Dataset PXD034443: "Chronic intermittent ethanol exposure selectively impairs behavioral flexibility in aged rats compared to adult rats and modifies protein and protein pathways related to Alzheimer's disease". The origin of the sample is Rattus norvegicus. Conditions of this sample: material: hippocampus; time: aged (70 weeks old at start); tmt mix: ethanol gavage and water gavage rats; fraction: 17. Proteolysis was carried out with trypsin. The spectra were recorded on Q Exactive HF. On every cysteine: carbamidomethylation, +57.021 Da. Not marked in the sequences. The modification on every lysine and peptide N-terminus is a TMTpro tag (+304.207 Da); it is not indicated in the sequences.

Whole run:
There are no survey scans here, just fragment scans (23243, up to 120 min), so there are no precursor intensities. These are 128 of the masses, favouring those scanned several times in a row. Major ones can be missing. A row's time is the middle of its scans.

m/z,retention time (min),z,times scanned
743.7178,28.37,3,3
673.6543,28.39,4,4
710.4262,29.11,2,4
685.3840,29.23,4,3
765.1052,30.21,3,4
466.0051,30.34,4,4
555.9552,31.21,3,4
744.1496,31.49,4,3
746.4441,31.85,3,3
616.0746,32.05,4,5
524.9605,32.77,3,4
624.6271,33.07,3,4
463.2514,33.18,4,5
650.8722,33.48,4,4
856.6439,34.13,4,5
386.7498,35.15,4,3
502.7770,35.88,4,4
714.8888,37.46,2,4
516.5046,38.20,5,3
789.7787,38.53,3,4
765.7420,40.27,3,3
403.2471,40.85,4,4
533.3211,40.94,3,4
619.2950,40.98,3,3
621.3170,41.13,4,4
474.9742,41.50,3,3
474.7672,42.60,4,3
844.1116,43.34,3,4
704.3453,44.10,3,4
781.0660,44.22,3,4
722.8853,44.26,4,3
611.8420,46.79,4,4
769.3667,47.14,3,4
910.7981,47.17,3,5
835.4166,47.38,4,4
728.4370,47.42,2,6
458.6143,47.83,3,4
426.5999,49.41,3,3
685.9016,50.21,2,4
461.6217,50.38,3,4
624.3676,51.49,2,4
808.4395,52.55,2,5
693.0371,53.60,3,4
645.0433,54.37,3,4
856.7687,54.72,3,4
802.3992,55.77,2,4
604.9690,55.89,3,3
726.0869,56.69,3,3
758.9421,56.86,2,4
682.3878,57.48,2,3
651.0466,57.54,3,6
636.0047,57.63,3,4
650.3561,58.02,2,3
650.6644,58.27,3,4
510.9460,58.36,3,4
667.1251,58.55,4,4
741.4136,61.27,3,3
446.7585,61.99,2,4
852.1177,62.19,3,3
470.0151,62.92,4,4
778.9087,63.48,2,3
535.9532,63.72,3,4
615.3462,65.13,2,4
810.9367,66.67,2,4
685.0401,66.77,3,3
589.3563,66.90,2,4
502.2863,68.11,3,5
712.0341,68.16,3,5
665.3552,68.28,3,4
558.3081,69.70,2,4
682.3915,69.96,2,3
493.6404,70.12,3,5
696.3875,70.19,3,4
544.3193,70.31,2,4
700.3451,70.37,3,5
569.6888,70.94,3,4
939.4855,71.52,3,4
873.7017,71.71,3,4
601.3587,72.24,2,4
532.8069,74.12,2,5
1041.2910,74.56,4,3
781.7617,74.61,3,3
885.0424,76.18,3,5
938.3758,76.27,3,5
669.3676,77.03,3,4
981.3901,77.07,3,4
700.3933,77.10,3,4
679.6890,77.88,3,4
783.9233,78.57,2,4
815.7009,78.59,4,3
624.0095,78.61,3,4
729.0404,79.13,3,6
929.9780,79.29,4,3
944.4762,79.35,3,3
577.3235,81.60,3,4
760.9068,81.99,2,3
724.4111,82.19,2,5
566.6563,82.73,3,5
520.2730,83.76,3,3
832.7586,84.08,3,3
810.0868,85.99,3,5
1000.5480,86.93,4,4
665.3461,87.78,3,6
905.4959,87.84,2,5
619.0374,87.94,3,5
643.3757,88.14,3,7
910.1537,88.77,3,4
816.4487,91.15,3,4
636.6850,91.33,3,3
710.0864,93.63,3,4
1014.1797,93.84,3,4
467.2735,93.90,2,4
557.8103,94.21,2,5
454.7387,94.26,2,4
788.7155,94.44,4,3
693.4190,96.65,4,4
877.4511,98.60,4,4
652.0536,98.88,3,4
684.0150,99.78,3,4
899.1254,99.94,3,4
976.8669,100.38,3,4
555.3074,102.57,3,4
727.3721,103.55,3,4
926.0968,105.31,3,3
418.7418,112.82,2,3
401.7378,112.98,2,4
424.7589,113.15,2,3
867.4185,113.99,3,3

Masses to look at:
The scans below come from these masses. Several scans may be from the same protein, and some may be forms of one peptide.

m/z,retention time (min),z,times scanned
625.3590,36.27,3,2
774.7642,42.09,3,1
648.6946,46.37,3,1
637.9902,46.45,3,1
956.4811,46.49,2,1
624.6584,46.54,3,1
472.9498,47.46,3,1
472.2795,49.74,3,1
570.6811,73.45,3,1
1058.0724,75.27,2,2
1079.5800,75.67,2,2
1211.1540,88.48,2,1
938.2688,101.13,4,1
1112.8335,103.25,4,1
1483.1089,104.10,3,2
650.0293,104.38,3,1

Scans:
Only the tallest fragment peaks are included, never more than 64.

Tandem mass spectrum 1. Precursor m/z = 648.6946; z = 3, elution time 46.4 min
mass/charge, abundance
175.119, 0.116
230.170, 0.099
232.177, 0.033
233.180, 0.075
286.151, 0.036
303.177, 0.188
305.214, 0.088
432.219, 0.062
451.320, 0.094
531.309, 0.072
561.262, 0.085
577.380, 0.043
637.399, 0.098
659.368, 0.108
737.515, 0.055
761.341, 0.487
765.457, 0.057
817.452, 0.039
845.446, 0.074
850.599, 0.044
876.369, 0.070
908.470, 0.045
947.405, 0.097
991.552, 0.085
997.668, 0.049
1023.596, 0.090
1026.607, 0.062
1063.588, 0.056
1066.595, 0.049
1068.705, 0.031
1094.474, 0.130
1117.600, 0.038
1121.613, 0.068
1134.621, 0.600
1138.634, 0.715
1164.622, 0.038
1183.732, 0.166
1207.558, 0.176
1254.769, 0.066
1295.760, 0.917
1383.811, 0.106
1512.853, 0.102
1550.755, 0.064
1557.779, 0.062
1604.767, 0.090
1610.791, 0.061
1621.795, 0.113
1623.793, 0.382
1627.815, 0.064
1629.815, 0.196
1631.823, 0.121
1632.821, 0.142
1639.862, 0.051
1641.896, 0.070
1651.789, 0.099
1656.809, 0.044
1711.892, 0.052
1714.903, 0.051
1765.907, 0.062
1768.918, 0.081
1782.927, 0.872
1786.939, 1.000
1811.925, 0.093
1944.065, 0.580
Fragment assignments: 175.12 [y1], 303.18 [y2], 432.22 [y3], 561.26 [y4], 761.34 [y6], 876.37 [y7], 947.41 [y8], 1094.47 [y9], 1207.56 [y10], 737.52 [b1], 850.60 [b2], 997.67 [b3], 1068.71 [b4], 1183.73 [b5], 1254.77 [b6], 1383.81 [b7], 1512.85 [b8], 1641.90 [b9], 286.15 [y2-17], 1944.07 [prec], 305.21 [cleaved tag]
Proposed peptide: KLFADAEEEQR [high]
Source protein: Vesicle-fusing ATPase (Nsf, Q9QUL6)

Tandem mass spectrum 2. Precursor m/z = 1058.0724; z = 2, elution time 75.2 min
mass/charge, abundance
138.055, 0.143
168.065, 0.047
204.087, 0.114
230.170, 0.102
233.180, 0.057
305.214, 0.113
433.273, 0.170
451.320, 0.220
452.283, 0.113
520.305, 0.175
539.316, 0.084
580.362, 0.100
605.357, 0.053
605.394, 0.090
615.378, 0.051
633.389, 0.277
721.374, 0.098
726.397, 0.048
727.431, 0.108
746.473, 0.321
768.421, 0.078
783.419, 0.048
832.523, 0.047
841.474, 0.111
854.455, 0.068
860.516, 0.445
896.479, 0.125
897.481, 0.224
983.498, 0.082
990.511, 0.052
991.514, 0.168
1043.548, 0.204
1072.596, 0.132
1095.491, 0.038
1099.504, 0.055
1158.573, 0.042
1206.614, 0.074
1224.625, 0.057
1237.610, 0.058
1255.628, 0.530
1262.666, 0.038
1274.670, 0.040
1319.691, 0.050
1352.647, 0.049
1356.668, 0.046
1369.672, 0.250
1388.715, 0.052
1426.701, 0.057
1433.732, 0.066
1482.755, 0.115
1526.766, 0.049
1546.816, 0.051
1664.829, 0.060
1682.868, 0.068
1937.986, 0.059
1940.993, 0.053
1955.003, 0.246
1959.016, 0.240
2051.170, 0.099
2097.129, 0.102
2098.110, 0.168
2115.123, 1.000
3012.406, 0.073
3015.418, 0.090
Fragment assignments: 451.32 [y1], 580.36 [y2], 727.43 [y3], 841.47 [y4], 1043.55 [y5], 1158.57 [y6], 1255.63 [y7], 1369.67 [y8], 1482.76 [y9], 1682.87 [y11], 433.27 [b1], 520.31 [b2], 633.39 [b3], 746.47 [b4], 860.52 [b5], 1072.60 [b7], 1274.67 [b8], 1388.72 [b9], 1664.83 [b11], 1237.61 [y7-18], 1352.65 [y8-17], 615.38 [b3-18], 605.39 [a3], 832.52 [a5], 2115.12 [prec], 305.21 [cleaved tag]
Proposed peptide: QSIINPDW(ox)NFEK [fairly high]
Source protein: Vesicle-fusing ATPase (Nsf, Q9QUL6)

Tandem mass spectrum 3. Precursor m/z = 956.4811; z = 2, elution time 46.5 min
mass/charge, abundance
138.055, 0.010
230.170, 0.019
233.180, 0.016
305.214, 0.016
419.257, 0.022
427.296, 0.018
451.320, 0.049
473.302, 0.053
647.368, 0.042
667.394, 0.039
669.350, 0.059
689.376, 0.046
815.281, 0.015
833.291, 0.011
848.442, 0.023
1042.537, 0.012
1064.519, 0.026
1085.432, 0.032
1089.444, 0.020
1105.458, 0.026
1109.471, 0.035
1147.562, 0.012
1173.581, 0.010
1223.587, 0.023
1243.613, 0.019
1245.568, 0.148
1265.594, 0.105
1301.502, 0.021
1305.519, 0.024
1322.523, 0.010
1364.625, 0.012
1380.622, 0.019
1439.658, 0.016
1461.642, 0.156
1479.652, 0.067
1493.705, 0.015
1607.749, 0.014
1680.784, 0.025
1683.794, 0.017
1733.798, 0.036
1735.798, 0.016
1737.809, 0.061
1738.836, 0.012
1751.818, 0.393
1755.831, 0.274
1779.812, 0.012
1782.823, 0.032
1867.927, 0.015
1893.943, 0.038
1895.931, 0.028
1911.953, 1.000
Fragment assignments: 451.32 [y1], 667.39 [y3], 1064.52 [y6], 1265.59 [y8], 1380.62 [y9], 1493.71 [y10], 419.26 [b1], 647.37 [b3], 848.44 [b5], 1245.57 [b8], 1461.64 [b10], 1911.95 [prec], 305.21 [cleaved tag]
Proposed peptide: NIDSNPYDTDK with a sodium ion in place of a proton (+21.982 Da) (unlocalised) [fairly high]
Source protein: Vesicle-fusing ATPase (Nsf, Q9QUL6)

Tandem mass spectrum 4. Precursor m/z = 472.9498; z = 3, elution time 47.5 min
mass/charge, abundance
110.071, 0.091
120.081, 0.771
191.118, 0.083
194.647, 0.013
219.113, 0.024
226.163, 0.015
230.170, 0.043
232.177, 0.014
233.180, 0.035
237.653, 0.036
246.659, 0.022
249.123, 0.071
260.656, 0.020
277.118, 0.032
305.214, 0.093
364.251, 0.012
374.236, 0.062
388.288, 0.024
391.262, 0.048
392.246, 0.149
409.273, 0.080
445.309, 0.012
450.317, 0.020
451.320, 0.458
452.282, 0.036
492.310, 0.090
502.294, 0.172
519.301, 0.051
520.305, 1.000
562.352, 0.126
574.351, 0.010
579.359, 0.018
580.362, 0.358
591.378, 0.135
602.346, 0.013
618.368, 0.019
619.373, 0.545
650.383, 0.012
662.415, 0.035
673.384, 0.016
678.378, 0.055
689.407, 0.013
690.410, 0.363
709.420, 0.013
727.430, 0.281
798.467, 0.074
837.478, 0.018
Fragment assignments: 451.32 [y1], 226.16 [y1(2+)], 580.36 [y2], 727.43 [y3], 798.47 [y4], 392.25 [b1], 520.31 [b2], 619.37 [b3], 690.41 [b4], 837.48 [b5], 562.35 [y2-18], 709.42 [y3-18], 502.29 [b2-18], 602.35 [b3-17], 673.38 [b4-17], 364.25 [a1], 492.31 [a2], 591.38 [a3], 662.42 [a4], 191.12 [int. AF-28], 219.11 [int. AF], 249.12 [int. FE-28], 277.12 [int. FE], 120.08 [immonium F], 305.21 [cleaved tag]
Proposed peptide: SQVAFEK [high]
Source protein: Vesicle-fusing ATPase (Nsf, Q9QUL6)

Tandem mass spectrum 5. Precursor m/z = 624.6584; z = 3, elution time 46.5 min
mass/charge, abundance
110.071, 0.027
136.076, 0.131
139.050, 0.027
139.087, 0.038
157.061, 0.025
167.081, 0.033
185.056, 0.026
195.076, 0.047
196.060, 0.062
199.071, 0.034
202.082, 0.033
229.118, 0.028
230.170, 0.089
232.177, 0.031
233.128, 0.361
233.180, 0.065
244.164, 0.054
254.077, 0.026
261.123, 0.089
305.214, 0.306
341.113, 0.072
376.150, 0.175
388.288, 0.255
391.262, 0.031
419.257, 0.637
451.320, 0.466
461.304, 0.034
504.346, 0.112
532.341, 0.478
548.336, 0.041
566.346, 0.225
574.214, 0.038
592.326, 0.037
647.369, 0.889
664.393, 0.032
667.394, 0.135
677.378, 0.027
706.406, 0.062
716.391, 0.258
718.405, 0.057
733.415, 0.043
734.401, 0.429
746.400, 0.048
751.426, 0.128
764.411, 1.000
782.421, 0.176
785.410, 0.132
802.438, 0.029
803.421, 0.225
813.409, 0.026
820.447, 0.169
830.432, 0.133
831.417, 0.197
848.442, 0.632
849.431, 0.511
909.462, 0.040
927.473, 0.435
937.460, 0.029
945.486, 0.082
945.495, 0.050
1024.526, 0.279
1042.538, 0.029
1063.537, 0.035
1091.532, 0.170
Fragment assignments: none
Proposed peptide: no peptide assigned

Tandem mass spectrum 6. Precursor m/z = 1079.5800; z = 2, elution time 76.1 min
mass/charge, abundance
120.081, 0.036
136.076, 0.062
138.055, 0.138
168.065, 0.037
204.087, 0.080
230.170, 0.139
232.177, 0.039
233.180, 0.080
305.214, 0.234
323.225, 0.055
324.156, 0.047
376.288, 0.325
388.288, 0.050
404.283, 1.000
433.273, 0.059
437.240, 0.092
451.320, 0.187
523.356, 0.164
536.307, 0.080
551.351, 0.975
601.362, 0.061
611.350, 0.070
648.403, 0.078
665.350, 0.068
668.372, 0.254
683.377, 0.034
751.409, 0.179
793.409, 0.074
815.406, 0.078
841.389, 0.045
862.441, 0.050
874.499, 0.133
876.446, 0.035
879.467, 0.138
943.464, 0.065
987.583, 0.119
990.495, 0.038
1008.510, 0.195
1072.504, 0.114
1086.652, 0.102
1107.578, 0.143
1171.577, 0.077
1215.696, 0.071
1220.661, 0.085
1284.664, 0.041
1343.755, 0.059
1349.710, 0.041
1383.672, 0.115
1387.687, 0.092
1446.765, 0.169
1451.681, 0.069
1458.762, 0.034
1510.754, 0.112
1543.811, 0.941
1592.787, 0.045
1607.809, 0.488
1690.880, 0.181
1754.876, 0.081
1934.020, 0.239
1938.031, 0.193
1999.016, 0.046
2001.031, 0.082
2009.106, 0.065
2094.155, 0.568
Fragment assignments: 451.32 [y1], 611.35 [y2], 668.37 [y3], 815.41 [y4], 943.46 [y5], 1072.50 [y6], 1171.58 [y7], 1284.66 [y8], 1510.75 [y10], 1607.81 [y11], 1754.88 [y12], 404.28 [b1], 551.35 [b2], 648.40 [b3], 874.50 [b5], 987.58 [b6], 1086.65 [b7], 1215.70 [b8], 1343.76 [b9], 751.41 [y4-64], 879.47 [y5-64], 1008.51 [y6-64], 1107.58 [y7-64], 1220.66 [y8-64], 1349.71 [y9-64], 1446.77 [y10-64], 1543.81 [y11-64], 1690.88 [y12-64], 376.29 [a1], 523.36 [a2], 324.16 [int. PPE], 437.24 [int. PPEI], 536.31 [int. PPEIV], 665.35 [int. PPEIVE], 120.08 [immonium F], 305.21 [cleaved tag]
Proposed peptide: VFPPEIVEQM(ox)GCK [high]
Source protein: Vesicle-fusing ATPase (Nsf, Q9QUL6)

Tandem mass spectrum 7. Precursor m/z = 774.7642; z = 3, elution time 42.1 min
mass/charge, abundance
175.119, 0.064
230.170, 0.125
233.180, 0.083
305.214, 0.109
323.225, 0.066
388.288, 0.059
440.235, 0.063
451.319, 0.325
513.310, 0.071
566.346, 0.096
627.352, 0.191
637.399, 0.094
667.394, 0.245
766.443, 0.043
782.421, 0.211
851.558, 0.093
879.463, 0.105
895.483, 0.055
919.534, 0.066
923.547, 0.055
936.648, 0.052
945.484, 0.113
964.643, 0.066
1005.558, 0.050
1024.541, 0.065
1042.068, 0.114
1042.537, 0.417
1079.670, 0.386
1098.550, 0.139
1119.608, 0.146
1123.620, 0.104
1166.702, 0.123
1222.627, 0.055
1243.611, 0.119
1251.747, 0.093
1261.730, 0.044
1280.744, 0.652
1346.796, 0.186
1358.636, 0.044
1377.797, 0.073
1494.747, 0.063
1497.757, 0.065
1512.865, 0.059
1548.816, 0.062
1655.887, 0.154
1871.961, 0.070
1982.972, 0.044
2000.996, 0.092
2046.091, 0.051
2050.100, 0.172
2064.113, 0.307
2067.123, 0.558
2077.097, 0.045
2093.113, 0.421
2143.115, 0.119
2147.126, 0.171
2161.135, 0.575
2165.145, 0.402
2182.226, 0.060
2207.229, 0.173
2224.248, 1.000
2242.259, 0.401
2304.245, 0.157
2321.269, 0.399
Compared with scan 3, this peptide measures about 410.32 Da heavier. Shared peaks include scan 3's y1 and y3. Shifted by that mass: that scan's b8 to 1655.89 (b9 here), b10 to 1871.96 (b11 here).
Fragment assignments: 451.32 [y1], 566.35 [y2], 667.39 [y3], 782.42 [y4], 945.48 [y5], 1042.54 [y6], 1243.61 [y8], 1358.64 [y9], 851.56 [b2], 964.64 [b3], 1079.67 [b4], 1166.70 [b5], 1280.74 [b6], 1377.80 [b7], 1655.89 [b9], 1871.96 [b11], 936.65 [a3], 305.21 [cleaved tag]
Proposed peptide: KNIDSNPYDTDK [high]
Source protein: Vesicle-fusing ATPase (Nsf, Q9QUL6)

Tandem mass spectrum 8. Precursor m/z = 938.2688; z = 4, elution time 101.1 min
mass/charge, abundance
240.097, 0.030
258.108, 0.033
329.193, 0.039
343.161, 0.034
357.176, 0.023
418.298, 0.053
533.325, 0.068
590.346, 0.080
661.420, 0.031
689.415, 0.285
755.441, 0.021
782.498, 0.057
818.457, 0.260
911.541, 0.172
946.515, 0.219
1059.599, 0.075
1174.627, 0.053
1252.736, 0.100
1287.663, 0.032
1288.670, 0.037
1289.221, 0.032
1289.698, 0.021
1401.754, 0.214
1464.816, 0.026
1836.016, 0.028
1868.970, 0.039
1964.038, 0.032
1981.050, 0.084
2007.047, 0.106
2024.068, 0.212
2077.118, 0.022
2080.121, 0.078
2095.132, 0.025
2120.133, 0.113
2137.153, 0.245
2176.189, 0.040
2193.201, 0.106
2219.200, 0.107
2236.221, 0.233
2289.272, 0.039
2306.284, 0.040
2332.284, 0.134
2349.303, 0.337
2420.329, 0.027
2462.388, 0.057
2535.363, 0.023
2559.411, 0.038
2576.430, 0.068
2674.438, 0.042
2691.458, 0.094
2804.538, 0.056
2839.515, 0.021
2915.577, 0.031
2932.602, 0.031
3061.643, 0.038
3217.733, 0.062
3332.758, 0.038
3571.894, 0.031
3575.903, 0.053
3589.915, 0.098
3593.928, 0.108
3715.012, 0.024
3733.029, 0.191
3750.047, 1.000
Fragment assignments: 329.19 [y3], 782.50 [y7], 911.54 [y8], 1252.74 [y11], 1464.82 [y13], 1836.02 [y16], 2024.07 [y18], 2137.15 [y19], 2236.22 [y20], 2349.30 [y21], 2462.39 [y22], 2576.43 [y23], 2691.46 [y24], 2804.54 [y25], 2932.60 [y26], 3061.64 [y27], 3217.73 [y29], 3332.76 [y30], 418.30 [b1], 533.33 [b2], 590.35 [b3], 689.42 [b4], 818.46 [b5], 946.52 [b6], 1059.60 [b7], 1174.63 [b8], 1288.67 [b9], 1401.75 [b10], 2839.52 [b23], 2007.05 [y18-17], 2120.13 [y19-17], 2219.20 [y20-17], 2332.28 [y21-17], 2559.41 [y23-17], 2674.44 [y24-17], 2915.58 [y26-17], 661.42 [a4], 3750.05 [prec], 240.10 [int. EQ-18], 258.11 [int. EQ], 343.16 [int. LN(deam)N], 357.18 [int. VEQ]
Proposed peptide: IDGVEQLN(deam)NILVIGMTNRPDLIDEALLRPGR [high]
Source protein: Vesicle-fusing ATPase (Nsf, Q9QUL6)

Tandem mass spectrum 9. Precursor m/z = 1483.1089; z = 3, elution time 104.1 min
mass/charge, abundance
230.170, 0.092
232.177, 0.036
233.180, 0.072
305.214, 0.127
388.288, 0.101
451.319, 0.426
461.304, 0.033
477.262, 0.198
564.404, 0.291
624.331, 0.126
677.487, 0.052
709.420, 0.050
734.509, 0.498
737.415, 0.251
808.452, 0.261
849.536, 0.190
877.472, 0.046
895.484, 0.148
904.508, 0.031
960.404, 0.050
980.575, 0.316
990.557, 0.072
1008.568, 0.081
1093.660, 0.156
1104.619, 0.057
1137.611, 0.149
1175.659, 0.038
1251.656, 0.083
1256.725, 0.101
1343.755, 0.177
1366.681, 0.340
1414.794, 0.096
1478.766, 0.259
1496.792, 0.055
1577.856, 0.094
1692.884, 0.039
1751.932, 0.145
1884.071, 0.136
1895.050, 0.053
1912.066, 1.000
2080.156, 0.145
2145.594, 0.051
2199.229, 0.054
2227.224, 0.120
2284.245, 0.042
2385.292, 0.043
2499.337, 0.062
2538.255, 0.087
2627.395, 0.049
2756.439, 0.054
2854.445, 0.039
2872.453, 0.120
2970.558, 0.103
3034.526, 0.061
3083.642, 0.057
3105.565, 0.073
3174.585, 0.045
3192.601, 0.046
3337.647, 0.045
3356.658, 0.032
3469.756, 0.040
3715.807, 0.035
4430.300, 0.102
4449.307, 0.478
Fragment assignments: 451.32 [y1], 564.40 [y2], 677.49 [y3], 734.51 [y4], 477.26 [b2], 624.33 [b3], 737.42 [b4], 808.45 [b5], 895.48 [b6], 1008.57 [b7], 1137.61 [b8], 1251.66 [b9], 1366.68 [b10], 1912.07 [b12], 2080.16 [b14], 2227.22 [b15], 2284.25 [b16], 2385.29 [b17], 2499.34 [b18], 2627.40 [b19], 2756.44 [b20], 3034.53 [b22], 3105.57 [b23], 3192.60 [b24], 877.47 [b6-18], 990.56 [b7-18], 1895.05 [b12-17], 2854.45 [b21-17], 3174.59 [b24-18], 3337.65 [b25-18], 709.42 [a4], 980.58 [a7], 1884.07 [a12], 2199.23 [a15], 305.21 [cleaved tag]
Proposed peptide: GDFLASLENDIKPAFGTNQEDYASYIMNGIIK [high]
Source protein: Vesicle-fusing ATPase (Nsf, Q9QUL6)

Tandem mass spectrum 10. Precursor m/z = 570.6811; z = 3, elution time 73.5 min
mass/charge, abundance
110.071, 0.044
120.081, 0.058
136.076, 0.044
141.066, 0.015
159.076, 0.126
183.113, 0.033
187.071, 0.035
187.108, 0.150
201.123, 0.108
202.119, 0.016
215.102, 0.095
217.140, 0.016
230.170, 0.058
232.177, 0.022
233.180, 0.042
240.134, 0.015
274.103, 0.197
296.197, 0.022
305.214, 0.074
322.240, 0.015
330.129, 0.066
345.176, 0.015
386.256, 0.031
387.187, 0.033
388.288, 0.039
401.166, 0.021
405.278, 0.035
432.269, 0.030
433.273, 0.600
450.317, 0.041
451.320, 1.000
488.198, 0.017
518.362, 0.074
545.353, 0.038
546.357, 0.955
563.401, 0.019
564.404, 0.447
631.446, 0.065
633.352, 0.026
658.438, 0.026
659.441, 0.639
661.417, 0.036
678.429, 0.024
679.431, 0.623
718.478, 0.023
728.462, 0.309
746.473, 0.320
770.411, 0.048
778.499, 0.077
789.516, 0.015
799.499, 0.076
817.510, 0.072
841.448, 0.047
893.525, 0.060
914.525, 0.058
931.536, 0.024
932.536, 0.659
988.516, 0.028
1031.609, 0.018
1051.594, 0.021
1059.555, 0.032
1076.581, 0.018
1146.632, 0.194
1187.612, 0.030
Fragment assignments: 451.32 [y1], 564.40 [y2], 679.43 [y3], 778.50 [y4], 893.53 [y5], 1051.59 [y7], 433.27 [b1], 546.36 [b2], 659.44 [b3], 746.47 [b4], 817.51 [b5], 932.54 [b6], 1031.61 [b7], 1146.63 [b8], 661.42 [y3-18], 728.46 [b4-18], 799.50 [b5-18], 914.53 [b6-18], 405.28 [a1], 518.36 [a2], 631.45 [a3], 718.48 [a4], 789.52 [a5], 141.07 [int. SA-18], 159.08 [int. SA], 183.11 [int. LS-18], 187.07 [int. AD], 187.11 [int. DV-28], 201.12 [int. LS], 215.10 [int. DV], 274.10 [int. SAD], 330.13 [int. DVD], 387.19 [int. LSAD], 401.17 [int. ADVD], 305.21 [cleaved tag]
Proposed peptide: QLLSADVDIK [high]
Source protein: Vesicle-fusing ATPase (Nsf, Q9QUL6)

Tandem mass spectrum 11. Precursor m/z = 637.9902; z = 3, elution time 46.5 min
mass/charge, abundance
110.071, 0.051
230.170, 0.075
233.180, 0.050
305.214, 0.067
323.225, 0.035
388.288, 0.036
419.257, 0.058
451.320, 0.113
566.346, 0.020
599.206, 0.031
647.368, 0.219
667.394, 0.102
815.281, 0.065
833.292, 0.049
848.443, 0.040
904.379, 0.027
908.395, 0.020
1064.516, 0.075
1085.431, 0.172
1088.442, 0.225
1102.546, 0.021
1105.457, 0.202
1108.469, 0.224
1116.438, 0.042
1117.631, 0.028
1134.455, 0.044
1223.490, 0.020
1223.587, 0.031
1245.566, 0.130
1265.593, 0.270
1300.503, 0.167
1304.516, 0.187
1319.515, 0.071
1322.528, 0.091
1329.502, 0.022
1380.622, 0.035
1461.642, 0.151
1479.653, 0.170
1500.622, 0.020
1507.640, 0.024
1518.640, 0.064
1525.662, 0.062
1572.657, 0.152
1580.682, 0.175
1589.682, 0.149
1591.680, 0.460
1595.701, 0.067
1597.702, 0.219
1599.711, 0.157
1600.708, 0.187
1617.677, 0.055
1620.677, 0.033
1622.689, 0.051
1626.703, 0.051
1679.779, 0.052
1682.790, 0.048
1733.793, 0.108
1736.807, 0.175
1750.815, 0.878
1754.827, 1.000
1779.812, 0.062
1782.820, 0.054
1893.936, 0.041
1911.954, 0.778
Fragment assignments: 451.32 [y1], 566.35 [y2], 667.39 [y3], 1064.52 [y6], 1265.59 [y8], 1380.62 [y9], 419.26 [b1], 647.37 [b3], 848.44 [b5], 1245.57 [b8], 1461.64 [b10], 1911.95 [prec], 305.21 [cleaved tag]
Proposed peptide: NIDSNPYDTDK plus a sodium ion in place of a proton (+21.982 Da), site not determined [low]
Source protein: Vesicle-fusing ATPase (Nsf, Q9QUL6), if the peptide is right

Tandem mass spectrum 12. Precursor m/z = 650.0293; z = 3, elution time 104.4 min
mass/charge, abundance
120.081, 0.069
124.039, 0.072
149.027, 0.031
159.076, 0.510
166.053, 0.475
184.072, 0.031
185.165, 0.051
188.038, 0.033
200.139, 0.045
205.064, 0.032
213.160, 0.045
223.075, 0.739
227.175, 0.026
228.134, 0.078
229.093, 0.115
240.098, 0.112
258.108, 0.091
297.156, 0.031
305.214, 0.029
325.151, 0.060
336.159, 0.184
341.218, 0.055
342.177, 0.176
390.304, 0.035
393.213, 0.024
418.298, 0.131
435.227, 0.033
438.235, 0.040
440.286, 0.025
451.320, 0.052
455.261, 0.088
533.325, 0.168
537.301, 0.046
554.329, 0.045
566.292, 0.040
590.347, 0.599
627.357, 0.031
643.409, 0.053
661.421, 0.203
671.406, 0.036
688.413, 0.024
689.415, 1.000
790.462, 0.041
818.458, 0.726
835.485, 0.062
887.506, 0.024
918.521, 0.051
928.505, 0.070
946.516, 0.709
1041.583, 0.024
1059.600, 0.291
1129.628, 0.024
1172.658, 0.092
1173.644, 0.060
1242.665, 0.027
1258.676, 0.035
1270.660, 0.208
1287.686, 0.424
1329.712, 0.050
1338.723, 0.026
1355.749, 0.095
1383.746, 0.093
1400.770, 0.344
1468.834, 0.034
Relative to scan 8, the neutral mass is about 1801.98 Da lighter. Shared peaks include scan 8's b1, b2, b3, b4, b5, b6 and b7.
Fragment assignments: 166.05 [y1], 223.08 [y2], 336.16 [y3], 435.23 [y4], 418.30 [b1], 533.33 [b2], 590.35 [b3], 689.42 [b4], 818.46 [b5], 946.52 [b6], 1059.60 [b7], 1173.64 [b8], 1287.69 [b9], 1400.77 [b10], 159.08 [y2-64], 205.06 [y2-18], 671.41 [b4-18], 928.51 [b6-18], 1041.58 [b7-18], 1270.66 [b9-17], 1383.75 [b10-17], 390.30 [a1], 661.42 [a4], 790.46 [a5], 918.52 [a6], 185.17 [int. LV-28], 200.14 [int. LN-28], 213.16 [int. LV], 227.18 [int. IL], 228.13 [int. LN], 229.09 [int. NN], 240.10 [int. EQ-18], 258.11 [int. EQ], 341.22 [int. NIL], 342.18 [int. LNN], 440.29 [int. NILV], 455.26 [int. LNNI], 305.21 [cleaved tag]
Proposed peptide: IDGVEQLNNILVIGM(ox) [high]
Source protein: Vesicle-fusing ATPase (Nsf, Q9QUL6)

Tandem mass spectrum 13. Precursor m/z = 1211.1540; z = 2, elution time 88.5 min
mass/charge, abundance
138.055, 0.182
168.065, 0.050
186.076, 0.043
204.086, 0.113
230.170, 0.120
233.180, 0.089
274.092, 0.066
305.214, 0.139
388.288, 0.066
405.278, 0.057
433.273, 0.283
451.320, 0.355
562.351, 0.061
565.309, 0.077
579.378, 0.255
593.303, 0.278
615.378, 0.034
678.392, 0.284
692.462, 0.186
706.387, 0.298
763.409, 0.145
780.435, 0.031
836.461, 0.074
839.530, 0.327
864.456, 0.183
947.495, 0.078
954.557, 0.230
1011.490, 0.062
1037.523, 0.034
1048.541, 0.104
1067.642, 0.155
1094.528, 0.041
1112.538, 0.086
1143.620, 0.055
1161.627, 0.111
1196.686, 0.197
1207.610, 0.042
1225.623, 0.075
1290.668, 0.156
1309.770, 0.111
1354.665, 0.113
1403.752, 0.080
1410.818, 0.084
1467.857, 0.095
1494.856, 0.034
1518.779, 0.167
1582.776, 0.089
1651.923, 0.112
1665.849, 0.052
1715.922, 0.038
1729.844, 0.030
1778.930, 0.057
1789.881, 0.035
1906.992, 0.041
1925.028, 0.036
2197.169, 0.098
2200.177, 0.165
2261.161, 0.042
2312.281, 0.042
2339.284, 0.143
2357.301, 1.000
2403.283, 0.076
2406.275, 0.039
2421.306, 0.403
Fragment assignments: 451.32 [y1], 579.38 [y2], 692.46 [y3], 839.53 [y4], 954.56 [y5], 1067.64 [y6], 1196.69 [y7], 1309.77 [y8], 1410.82 [y9], 1715.92 [y12], 433.27 [b1], 593.30 [b2], 706.39 [b3], 763.41 [b4], 864.46 [b5], 1011.49 [b6], 1112.54 [b7], 1225.62 [b8], 1354.67 [b9], 1582.78 [b11], 1729.84 [b12], 562.35 [y2-17], 1651.92 [y12-64], 1925.03 [y14-64], 947.50 [b6-64], 1048.54 [b7-64], 1094.53 [b7-18], 1161.63 [b8-64], 1207.61 [b8-18], 1290.67 [b9-64], 1403.75 [b10-64], 1518.78 [b11-64], 1665.85 [b12-64], 1778.93 [b13-64], 1906.99 [b14-64], 405.28 [a1], 565.31 [a2], 678.39 [a3], 836.46 [a5], 2421.31 [prec], 305.21 [cleaved tag]
Proposed peptide: QCIGTM(ox)TIEIDFLQK [high]
Source protein: Vesicle-fusing ATPase (Nsf, Q9QUL6)

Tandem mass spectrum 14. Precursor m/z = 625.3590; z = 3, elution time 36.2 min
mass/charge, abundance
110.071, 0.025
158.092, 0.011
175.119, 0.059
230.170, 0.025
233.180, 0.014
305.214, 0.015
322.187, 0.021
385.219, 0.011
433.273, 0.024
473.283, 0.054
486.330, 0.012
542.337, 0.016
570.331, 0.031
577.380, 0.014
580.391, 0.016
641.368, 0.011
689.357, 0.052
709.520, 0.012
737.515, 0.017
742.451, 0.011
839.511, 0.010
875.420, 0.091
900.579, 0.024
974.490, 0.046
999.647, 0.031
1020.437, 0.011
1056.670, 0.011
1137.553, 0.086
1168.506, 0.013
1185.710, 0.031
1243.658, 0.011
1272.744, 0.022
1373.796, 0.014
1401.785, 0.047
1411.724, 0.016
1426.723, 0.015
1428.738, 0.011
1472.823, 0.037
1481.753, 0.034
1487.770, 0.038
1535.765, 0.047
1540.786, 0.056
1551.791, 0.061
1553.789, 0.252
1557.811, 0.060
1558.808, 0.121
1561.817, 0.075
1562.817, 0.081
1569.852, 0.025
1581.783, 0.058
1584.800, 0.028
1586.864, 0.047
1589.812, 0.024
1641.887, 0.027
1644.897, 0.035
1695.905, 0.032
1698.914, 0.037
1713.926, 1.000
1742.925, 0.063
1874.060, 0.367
Fragment assignments: 175.12 [y1], 473.28 [y4], 689.36 [y6], 875.42 [y8], 974.49 [y9], 1137.55 [y10], 737.52 [b1], 900.58 [b2], 999.65 [b3], 1056.67 [b4], 1185.71 [b5], 1272.74 [b6], 1401.79 [b7], 1472.82 [b8], 1586.86 [b9], 158.09 [y1-17], 385.22 [y3-17], 1569.85 [b9-17], 709.52 [a1], 1373.80 [a7], 1874.06 [prec], 305.21 [cleaved tag]
Proposed peptide: KYVGESEANIR [high]
Source protein: Vesicle-fusing ATPase (Nsf, Q9QUL6)

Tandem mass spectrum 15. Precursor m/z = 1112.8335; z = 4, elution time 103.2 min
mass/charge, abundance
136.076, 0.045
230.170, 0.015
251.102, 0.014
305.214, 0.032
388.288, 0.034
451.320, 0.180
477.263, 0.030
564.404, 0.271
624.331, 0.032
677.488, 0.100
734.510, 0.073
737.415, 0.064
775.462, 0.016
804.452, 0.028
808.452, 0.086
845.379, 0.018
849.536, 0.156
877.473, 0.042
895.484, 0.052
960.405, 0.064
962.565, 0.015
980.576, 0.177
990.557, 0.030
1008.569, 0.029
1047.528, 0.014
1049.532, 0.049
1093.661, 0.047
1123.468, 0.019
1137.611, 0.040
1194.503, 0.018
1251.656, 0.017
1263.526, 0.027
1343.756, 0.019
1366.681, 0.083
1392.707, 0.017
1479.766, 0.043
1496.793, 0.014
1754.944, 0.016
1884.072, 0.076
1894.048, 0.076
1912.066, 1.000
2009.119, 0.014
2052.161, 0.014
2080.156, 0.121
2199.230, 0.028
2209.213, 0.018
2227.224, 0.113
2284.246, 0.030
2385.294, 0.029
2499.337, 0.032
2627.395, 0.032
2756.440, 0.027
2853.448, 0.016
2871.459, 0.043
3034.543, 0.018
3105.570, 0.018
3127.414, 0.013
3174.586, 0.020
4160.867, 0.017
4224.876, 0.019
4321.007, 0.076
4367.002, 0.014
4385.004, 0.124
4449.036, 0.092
Compared with scan 9, this peptide measures about 1.00 Da heavier. Recurring here: scan 9's b19, b20, b22, b23, y1, y2, y3 and y4.
Fragment assignments: 451.32 [y1], 564.40 [y2], 677.49 [y3], 734.51 [y4], 849.54 [y5], 980.58 [y6], 1093.66 [y7], 1343.76 [y9], 477.26 [b2], 624.33 [b3], 737.42 [b4], 808.45 [b5], 895.48 [b6], 1008.57 [b7], 1137.61 [b8], 1251.66 [b9], 1366.68 [b10], 1479.77 [b11], 1912.07 [b12], 2009.12 [b13], 2080.16 [b14], 2227.22 [b15], 2284.25 [b16], 2385.29 [b17], 2499.34 [b18], 2627.40 [b19], 2756.44 [b20], 2871.46 [b21], 3034.54 [b22], 3105.57 [b23], 877.47 [b6-18], 990.56 [b7-18], 1894.05 [b12-18], 2209.21 [b15-18], 2853.45 [b21-18], 3174.59 [b24-18], 1884.07 [a12], 2052.16 [a14], 2199.23 [a15], 251.10 [int. SY], 775.46 [int. NDIK], 136.08 [immonium Y], 305.21 [cleaved tag]
Proposed peptide: GDFLASLENDIKPAFGTNQEDYASYIMN(deam)GIIK [high]
Source protein: Vesicle-fusing ATPase (Nsf, Q9QUL6)

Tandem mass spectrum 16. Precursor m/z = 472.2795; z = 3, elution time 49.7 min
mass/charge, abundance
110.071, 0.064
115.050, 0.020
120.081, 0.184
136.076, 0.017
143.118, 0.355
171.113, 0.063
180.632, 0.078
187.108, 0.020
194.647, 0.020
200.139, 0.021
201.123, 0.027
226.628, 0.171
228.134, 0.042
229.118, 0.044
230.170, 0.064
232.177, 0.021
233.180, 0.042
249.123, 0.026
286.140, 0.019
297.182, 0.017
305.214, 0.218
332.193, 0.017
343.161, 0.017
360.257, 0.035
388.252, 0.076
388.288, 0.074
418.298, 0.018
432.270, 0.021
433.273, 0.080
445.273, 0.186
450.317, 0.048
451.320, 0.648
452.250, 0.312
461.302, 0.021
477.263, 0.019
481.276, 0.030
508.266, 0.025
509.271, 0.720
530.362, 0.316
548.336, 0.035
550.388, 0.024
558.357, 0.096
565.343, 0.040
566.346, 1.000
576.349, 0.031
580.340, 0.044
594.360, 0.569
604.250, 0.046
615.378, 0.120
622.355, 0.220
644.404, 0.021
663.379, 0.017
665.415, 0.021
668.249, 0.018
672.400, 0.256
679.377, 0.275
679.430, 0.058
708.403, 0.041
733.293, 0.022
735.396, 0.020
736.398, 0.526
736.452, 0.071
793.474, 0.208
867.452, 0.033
Fragment assignments: 451.32 [y1], 566.35 [y2], 679.43 [y3], 736.45 [y4], 793.47 [y5], 452.25 [b1], 509.27 [b2], 622.36 [b3], 679.38 [b4], 736.40 [b5], 548.34 [y2-18], 445.27 [y6-17(2+)], 558.36 [b3-64], 615.38 [b4-64], 672.40 [b5-64], 481.28 [a2], 594.36 [a3], 708.40 [a5], 115.05 [int. GG], 143.12 [int. GI-28], 171.11 [int. GI], 201.12 [int. LD-28], 228.13 [int. GIG], 229.12 [int. LD], 286.14 [int. GLD], 343.16 [int. GGLD], 305.21 [cleaved tag]
Proposed peptide: M(ox)GIGGLDK [high]
Source protein: Vesicle-fusing ATPase (Nsf, Q9QUL6)

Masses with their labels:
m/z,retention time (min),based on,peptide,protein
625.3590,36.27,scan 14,KYVGESEANIR,Nsf
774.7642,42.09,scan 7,KNIDSNPYDTDK,Nsf
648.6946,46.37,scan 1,KLFADAEEEQR,Nsf
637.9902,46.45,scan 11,NIDSNPYDTDK with a sodium ion in place of a proton (+21.982 Da); the site is not settled (only a guess),"Nsf, if the peptide is right"
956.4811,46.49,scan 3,NIDSNPYDTDK with a sodium ion in place of a proton (+21.982 Da) (unlocalised),Nsf
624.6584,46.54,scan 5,unassigned,-
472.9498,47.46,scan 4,SQVAFEK,Nsf
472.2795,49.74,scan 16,M(ox)GIGGLDK,Nsf
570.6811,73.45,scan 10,QLLSADVDIK,Nsf
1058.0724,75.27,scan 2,QSIINPDW(ox)NFEK,Nsf
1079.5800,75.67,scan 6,VFPPEIVEQM(ox)GCK,Nsf
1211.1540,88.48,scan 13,QCIGTM(ox)TIEIDFLQK,Nsf
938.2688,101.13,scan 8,IDGVEQLN(deam)NILVIGMTNRPDLIDEALLRPGR,Nsf
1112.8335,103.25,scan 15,GDFLASLENDIKPAFGTNQEDYASYIMN(deam)GIIK,Nsf
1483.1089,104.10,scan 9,GDFLASLENDIKPAFGTNQEDYASYIMNGIIK,Nsf
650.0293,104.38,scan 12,IDGVEQLNNILVIGM(ox),Nsf

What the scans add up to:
- Scans 1, 2, 3, 4, 6, 7, 8, 9, 10, 12, 13, 14, 15 and 16: 13 peptides of Vesicle-fusing ATPase (Nsf, Q9QUL6). These scans cover residues 90-116, 181-187, 206-225, 239-251, 293-314, 358-388, 418-427 and 478-509 of its 744 residues. Scan 11 may belong here too.